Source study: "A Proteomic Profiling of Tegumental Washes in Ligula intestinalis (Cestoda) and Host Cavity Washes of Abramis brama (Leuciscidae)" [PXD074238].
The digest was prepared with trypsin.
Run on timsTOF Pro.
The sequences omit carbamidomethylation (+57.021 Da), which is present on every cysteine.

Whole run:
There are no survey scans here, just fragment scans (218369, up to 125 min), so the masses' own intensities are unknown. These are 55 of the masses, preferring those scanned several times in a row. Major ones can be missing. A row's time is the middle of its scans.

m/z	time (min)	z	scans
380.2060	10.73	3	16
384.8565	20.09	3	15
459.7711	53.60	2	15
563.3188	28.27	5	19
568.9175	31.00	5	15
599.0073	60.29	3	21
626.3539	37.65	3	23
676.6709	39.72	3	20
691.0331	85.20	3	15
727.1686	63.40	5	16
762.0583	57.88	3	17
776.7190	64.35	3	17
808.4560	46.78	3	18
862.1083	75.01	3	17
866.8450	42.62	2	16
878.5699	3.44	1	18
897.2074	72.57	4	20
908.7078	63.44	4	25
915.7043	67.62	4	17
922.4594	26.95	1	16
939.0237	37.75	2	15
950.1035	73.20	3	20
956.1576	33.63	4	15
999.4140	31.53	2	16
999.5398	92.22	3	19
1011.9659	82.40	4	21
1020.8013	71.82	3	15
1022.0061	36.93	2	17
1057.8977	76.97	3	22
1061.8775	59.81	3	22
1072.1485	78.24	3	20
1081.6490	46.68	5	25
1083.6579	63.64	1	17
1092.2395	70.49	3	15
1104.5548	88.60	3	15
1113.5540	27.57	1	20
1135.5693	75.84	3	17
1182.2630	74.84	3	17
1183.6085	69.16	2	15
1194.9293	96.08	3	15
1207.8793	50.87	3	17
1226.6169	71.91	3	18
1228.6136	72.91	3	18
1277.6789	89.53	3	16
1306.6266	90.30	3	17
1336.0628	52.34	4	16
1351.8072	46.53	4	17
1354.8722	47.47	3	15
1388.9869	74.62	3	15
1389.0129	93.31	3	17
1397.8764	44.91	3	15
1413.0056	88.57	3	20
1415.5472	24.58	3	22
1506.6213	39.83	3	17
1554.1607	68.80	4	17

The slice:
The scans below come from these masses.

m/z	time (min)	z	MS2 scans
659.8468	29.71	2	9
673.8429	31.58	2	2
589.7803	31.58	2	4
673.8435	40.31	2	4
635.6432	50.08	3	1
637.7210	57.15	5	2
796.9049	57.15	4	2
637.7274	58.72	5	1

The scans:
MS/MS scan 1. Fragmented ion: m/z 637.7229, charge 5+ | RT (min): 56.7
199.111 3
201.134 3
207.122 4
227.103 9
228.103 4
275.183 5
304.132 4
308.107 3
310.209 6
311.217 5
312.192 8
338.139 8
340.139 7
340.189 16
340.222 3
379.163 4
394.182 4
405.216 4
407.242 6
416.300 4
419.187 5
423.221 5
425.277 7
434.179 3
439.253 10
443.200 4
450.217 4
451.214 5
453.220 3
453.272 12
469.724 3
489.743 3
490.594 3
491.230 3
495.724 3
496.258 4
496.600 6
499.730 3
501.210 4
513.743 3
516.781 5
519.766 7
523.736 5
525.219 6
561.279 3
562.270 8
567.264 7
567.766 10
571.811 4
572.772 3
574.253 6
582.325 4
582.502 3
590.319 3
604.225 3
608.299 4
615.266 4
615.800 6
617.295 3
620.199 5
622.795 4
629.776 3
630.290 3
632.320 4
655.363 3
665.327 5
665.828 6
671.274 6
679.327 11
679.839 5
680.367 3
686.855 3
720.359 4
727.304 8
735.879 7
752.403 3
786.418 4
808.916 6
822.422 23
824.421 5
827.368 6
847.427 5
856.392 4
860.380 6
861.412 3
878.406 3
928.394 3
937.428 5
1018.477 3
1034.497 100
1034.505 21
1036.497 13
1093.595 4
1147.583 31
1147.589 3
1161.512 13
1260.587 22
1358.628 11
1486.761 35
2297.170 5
Peak annotations: y3 416.300; y7 822.422; y9 1034.505; y10 1147.583; y13 1486.761; y13(3+) 496.258; b10 1161.512; b11 1260.587; b12(2+) 679.327; b13(2+) 735.879; y12-NH3(2+) 686.855; b3-H2O 304.132; internal PEI 340.189; internal HGIV 407.242; internal PIVE 439.253; internal PEIL 453.272
Assignment: YASICQMHGIVPIVEPEILPDGD(-h2o)HDLKR
Estimated probability: 20%
Other possibilities: YASICQMHGIVPIVEPEILPDGDHD(-h2o)LKR (confidence 20%)

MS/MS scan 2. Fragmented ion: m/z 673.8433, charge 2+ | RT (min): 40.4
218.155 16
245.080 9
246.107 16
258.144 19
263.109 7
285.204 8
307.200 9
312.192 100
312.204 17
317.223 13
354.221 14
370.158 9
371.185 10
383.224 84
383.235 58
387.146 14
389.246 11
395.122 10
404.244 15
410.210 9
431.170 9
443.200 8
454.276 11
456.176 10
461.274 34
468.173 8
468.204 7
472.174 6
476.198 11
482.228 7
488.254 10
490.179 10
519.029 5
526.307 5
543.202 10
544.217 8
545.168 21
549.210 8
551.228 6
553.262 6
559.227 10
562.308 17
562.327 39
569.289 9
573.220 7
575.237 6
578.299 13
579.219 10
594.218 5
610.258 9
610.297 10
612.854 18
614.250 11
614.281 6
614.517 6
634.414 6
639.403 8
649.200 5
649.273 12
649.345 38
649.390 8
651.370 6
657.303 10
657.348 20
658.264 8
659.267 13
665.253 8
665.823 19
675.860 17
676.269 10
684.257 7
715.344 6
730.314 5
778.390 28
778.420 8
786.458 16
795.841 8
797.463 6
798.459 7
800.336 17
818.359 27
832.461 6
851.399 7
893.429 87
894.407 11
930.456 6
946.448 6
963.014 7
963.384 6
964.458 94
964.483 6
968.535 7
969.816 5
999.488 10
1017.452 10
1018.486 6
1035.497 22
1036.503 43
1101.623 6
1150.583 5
Peak annotations: y3 317.223; y4 404.244; y5 461.274; y6 562.327; y7 649.345; y8 778.390; y9 893.429; y10 964.458; y11 1035.497; b3 312.192; b4 383.224; b6 569.289; y10-H2O 946.448; y11-NH3 1018.486; internal STG 246.107; internal SVA 258.144
Assignment: (fo)-GILAADESTGSVAK
Estimated probability: 90%

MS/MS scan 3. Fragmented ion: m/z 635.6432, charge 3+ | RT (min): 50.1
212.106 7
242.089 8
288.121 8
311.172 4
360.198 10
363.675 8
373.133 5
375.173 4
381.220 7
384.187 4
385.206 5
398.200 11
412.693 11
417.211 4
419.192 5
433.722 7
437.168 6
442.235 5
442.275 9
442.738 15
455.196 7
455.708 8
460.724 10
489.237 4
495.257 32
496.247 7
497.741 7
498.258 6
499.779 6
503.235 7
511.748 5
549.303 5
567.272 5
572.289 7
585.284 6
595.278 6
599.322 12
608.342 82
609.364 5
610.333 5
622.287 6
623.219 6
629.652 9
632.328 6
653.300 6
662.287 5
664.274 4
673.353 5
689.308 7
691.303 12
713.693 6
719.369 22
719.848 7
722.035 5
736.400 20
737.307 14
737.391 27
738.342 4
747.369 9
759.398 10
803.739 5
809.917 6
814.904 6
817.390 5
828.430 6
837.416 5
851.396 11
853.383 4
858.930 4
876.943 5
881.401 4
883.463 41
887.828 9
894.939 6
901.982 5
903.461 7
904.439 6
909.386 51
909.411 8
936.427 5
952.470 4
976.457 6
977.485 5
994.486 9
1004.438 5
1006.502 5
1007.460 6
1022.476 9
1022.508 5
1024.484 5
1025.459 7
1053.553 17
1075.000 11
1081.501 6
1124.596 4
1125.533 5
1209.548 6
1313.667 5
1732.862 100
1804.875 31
Peak annotations: no ion series assigned
Assignment: not identified

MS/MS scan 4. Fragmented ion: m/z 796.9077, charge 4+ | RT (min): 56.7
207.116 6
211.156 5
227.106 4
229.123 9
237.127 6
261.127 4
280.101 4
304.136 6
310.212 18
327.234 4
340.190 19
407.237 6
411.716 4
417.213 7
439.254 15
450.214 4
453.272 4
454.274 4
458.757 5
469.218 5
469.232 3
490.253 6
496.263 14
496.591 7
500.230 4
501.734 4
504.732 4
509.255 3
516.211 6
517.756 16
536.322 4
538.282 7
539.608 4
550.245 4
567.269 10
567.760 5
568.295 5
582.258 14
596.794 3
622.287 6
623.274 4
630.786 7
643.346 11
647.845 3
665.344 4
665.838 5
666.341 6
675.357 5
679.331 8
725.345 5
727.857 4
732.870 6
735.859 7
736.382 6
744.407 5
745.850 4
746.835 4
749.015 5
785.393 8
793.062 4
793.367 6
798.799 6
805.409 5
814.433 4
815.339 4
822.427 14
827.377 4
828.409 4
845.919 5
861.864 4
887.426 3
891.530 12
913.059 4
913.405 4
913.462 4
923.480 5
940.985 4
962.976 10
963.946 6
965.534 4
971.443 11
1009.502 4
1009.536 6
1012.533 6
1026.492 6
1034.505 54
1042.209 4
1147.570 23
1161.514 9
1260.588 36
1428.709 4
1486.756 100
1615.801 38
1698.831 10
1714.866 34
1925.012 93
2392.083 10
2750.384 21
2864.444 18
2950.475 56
Peak annotations: y7 822.427; y7(2+) 411.716; y8(2+) 469.232; y9 1034.505; y9(2+) 517.756; y10 1147.570; y13 1486.756; y13(3+) 496.263; y14 1615.801; y15 1714.866; y17 1925.012; y18(2+) 1012.533; y18(3+) 675.357; y24 2750.384; y26 2950.475; b10 1161.514; b11 1260.588; b11(2+) 630.786; b12(2+) 679.331; b13(2+) 735.859; b14(2+) 785.393; b15 1698.831; b17(2+) 962.976; y7-NH3 805.409; b4-H2O 417.213; b9-NH3(2+) 516.211; b11-NH3(2+) 622.287; a2 207.116; internal IVP 310.212; internal HGIV 407.237; internal PIVE 439.254; internal PEIL 453.272; internal PIVEPE 665.344
Assignment: YASICQMHGIVPIVEPEILPDGD(-h2o)HDLKR
Estimated probability: 15%
Other possibilities: YASICQMHGIVPIVEPEILPDGDHD(-h2o)LKR (confidence 15%)

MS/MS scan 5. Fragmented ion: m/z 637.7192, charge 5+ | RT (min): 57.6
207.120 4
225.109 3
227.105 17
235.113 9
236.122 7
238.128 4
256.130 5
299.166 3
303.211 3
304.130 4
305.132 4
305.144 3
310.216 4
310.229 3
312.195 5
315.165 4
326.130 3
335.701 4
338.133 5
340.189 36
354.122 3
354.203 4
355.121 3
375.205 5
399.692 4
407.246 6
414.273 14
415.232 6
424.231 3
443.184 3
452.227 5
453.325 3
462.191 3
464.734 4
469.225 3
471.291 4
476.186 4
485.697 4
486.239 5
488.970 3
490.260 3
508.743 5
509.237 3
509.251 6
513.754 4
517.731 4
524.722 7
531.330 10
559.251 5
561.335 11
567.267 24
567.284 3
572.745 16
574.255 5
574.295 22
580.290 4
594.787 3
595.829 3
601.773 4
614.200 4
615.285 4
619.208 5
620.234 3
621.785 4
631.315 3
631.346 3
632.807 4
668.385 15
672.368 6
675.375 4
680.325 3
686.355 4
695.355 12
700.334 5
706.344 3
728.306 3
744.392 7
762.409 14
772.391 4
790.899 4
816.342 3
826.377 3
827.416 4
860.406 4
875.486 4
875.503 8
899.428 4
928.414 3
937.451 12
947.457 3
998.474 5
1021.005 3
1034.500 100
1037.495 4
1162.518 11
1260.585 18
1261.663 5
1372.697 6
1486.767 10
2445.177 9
Peak annotations: y2 303.211; y4 531.330; y5 668.385; y8 937.451; y8(2+) 469.225; y9 1034.500; y10(2+) 574.295; y12(2+) 695.355; y13 1486.767; y18(3+) 675.375; b9(2+) 524.722; b11 1260.585; y9-H2O(2+) 508.743; y9-NH3(2+) 509.237; y12-NH3 1372.697; y12-H2O(2+) 686.355; b3-H2O 304.130; b10-NH3(2+) 572.745; b11-H2O(2+) 621.785; internal MHG 326.130; internal PEI 340.189; internal PD(-h2o)GDHD 619.208
Assignment: YASICQMHGIVPIVEPEILPD(-h2o)GDHDLKR
Estimated probability: 20%
Other possibilities: YASICQMHGIVPIVEPEILPDGD(-h2o)HDLKR (confidence 20%)

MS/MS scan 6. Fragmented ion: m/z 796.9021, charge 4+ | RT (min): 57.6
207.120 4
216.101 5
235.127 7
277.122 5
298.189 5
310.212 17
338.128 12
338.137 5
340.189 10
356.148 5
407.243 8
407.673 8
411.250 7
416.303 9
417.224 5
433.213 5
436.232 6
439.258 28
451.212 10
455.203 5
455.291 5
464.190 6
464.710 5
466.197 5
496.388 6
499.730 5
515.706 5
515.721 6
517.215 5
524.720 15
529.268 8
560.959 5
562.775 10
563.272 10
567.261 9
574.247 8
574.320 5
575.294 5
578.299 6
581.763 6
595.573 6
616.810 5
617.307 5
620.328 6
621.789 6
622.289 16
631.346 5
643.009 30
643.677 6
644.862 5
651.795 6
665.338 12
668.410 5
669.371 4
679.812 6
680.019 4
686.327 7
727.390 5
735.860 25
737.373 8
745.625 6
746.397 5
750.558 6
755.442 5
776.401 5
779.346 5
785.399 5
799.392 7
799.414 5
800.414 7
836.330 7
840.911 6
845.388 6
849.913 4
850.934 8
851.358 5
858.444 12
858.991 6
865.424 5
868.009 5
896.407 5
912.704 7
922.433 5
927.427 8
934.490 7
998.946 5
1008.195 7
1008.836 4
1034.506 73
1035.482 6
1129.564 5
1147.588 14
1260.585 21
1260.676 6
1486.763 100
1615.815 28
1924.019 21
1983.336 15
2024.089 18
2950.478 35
Peak annotations: y3 416.303; y9 1034.506; y10 1147.588; y11 1260.676; y13 1486.763; y14 1615.815; y18 2024.089; y26 2950.478; b9(2+) 524.720; b11 1260.585; b13(2+) 735.860; b14(2+) 785.399; b15(2+) 849.913; y10-H2O 1129.564; y14-H2O(2+) 799.392; b7-H2O 836.330; b9-H2O(2+) 515.721; b11-H2O(2+) 621.789; b11-NH3(2+) 622.289; b14-H2O(2+) 776.401; b15-H2O(2+) 840.911; internal IVP 310.212; internal EPE-H2O 338.137; internal PEI 340.189; internal EPE 356.148; internal HGIV 407.243
Assignment: YASICQMHGIVPIVEPEILPD(-h2o)GDHDLKR
Estimated probability: 10%
Other possibilities: YASICQMHGIVPIVEPEILPDGD(-h2o)HDLKR (confidence 10%); YASICQMHGIVPIVEPEILPDGDHD(-h2o)LKR (confidence 10%)

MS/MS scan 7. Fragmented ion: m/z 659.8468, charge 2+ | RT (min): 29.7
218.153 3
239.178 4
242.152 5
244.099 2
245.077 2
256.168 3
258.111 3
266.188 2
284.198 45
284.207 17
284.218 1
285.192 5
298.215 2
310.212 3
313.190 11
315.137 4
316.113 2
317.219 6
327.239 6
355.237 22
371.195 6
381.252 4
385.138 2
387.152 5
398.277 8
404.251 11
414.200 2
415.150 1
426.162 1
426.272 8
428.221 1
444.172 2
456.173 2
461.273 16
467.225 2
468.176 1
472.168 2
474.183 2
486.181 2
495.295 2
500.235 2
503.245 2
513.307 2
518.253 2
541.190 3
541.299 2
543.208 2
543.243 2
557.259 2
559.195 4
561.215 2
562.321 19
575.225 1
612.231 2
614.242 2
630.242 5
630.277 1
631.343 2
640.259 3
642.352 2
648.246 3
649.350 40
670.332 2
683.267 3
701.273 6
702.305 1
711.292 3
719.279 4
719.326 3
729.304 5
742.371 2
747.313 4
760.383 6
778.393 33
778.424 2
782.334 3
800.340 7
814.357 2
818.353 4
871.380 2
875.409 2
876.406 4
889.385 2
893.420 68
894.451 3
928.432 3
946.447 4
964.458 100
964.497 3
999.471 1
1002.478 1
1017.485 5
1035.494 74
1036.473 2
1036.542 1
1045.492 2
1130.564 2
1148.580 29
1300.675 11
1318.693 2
Compared with scan 2, the neutral mass is about 27.99 Da lighter. Shared peaks include scan 2's y4, y5, y6, y7, y8, y9, y10 and y11. Shifted by that mass: that scan's b3 to 284.198, b4 to 355.237, b6 to 541.299.
Peak annotations: y2 218.153; y3 317.219; y4 404.251; y5 461.273; y6 562.321; y7 649.350; y8 778.393; y9 893.420; y10 964.458; y11 1035.494; y11(2+) 518.253; y12 1148.580; y13(2+) 631.343; b3 284.198; b4 355.237; b5 426.272; b6 541.299; b11 1002.478; y8-H2O 760.383; y9-H2O 875.409; y9-NH3 876.406; y10-H2O 946.447; y11-H2O 1017.485; y12-H2O 1130.564; b3-H2O 266.188; a4 327.239; a5 398.277; a6 513.307; parent 1318.693; internal DE 245.077; internal LAA 256.168; internal AAD 258.111; internal ILA 298.215; internal ADE 316.113; internal LAAD 371.195; internal AADE 387.152
Assignment: GILAADESTGSVAK
Estimated probability: 99%

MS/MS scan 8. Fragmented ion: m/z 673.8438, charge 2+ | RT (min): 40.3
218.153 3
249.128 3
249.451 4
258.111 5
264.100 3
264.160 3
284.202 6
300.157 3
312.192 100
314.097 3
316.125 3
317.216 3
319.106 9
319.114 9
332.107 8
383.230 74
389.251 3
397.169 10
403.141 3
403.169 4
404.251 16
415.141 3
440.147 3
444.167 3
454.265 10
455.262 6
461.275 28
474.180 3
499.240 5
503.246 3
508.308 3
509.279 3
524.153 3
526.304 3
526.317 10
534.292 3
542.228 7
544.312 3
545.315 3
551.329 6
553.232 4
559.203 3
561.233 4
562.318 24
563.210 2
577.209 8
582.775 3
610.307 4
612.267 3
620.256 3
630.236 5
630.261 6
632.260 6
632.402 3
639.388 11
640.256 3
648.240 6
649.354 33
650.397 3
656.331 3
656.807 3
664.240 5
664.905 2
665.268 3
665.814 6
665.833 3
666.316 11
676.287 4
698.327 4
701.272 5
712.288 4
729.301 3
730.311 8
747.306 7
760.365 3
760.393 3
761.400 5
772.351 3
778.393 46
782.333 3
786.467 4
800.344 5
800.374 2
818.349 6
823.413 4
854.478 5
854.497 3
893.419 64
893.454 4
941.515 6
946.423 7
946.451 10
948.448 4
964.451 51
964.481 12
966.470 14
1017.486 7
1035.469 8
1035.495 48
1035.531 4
The same precursor as scan 2 and at about the same time. Shared peaks include that scan's y4, y5, y6, y7, y8, y9, y10 and y11.
Peak annotations: y2 218.153; y3 317.216; y4 404.251; y5 461.275; y6 562.318; y7 649.354; y8 778.393; y9 893.419; y10 964.451; y11 1035.495; b3 312.192; b4 383.230; b5 454.265; b7 698.327; y6-H2O 544.312; y8-H2O 760.393; y10-H2O 946.451; y11-H2O 1017.486; a3 284.202; internal DES-H2O 314.097; internal DES 332.107
Assignment: (fo)-GILAADESTGSVAK
Estimated probability: 90%

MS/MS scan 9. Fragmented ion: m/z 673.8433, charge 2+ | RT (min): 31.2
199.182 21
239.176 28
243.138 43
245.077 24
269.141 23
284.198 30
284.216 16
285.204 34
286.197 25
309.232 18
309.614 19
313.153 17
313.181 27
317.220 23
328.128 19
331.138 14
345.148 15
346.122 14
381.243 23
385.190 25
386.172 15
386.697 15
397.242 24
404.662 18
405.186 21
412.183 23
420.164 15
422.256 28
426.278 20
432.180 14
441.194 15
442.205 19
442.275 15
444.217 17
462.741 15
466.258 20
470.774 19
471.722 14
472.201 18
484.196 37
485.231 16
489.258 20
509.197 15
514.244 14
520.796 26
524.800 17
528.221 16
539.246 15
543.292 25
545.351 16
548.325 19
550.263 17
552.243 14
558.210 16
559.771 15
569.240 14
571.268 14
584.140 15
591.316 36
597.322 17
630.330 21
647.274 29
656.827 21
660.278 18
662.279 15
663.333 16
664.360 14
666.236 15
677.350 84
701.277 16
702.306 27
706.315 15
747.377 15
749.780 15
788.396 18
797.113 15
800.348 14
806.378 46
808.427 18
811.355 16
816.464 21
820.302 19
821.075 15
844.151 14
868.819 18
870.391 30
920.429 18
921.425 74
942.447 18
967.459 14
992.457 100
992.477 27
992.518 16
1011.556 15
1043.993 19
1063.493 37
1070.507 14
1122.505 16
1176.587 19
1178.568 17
Peak annotations: y3 317.220; y7 677.350; y9 921.425; y10 992.457; y11 1063.493; y12 1176.587; b3 284.198; b5 426.278
Assignment: GILAADES(fo)TGSVAK
Estimated probability: 35%
Other possibilities: GILAADESTGS(fo)VAK (confidence 30%); GILAADEST(fo)GSVAK (confidence 20%)

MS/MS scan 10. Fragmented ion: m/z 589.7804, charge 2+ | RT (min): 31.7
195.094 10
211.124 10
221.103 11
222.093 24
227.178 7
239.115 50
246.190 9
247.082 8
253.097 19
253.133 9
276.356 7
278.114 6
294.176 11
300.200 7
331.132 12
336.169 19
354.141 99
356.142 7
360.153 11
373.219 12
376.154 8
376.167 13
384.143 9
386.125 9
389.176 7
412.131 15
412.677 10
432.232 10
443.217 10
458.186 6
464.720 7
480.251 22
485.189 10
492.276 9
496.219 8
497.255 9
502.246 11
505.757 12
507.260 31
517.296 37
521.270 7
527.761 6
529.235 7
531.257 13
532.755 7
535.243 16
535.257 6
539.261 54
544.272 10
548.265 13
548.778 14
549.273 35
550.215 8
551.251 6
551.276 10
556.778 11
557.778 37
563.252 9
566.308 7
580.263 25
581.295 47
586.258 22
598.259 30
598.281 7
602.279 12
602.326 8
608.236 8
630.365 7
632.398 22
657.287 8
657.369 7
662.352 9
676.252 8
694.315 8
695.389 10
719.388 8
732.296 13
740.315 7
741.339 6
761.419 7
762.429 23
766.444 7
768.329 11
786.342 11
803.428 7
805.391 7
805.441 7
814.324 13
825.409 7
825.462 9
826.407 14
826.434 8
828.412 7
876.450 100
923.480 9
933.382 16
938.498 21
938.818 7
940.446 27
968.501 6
Peak annotations: no ion series assigned
Assignment: no peptide assigned

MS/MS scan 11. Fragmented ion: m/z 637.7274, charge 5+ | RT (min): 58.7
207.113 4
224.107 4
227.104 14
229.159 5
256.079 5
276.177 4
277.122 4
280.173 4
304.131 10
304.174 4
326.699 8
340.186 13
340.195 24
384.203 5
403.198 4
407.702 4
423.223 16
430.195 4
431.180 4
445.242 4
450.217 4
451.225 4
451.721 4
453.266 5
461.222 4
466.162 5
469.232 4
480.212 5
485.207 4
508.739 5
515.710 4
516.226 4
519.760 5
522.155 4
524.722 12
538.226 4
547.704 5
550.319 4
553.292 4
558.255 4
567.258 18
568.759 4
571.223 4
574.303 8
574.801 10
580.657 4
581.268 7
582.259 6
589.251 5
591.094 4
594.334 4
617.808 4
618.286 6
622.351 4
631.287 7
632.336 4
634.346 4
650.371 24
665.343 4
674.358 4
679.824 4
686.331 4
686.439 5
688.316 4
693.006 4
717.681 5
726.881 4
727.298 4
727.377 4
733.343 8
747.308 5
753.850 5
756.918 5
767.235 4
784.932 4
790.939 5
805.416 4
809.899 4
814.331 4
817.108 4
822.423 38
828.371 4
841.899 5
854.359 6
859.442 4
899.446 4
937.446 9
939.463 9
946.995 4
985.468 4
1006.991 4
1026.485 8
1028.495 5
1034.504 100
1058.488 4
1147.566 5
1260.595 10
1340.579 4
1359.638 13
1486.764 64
Peak annotations: y5 650.371; y7 822.423; y8 937.446; y8(2+) 469.232; y9 1034.504; y10 1147.566; y10(2+) 574.303; y13 1486.764; b7 854.359; b9(2+) 524.722; b10(2+) 581.268; b11 1260.595; y7-NH3(2+) 403.198; y9-H2O(2+) 508.739; b3-H2O 304.131; b9-H2O(2+) 515.710; a2 207.113; internal EP 227.104; internal PEI 340.186; y10(2+) 13C 574.801
Assignment: YASICQMHGIVPIVEPEILPDGDHD(-h2o)LKR
Estimated probability: 35%

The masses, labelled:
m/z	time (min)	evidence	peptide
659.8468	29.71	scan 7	GILAADESTGSVAK
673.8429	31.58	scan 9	GILAADES(fo)TGSVAK (site uncertain)
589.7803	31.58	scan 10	unknown
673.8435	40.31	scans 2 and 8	(fo)-GILAADESTGSVAK
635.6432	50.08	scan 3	unknown
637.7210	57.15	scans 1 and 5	YASICQMHGIVPIVEPEILPD(-h2o)GDHDLKR (only a guess)
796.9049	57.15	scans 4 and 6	YASICQMHGIVPIVEPEILPDGD(-h2o)HDLKR (only a guess)
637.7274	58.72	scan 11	YASICQMHGIVPIVEPEILPDGDHD(-h2o)LKR (only a guess)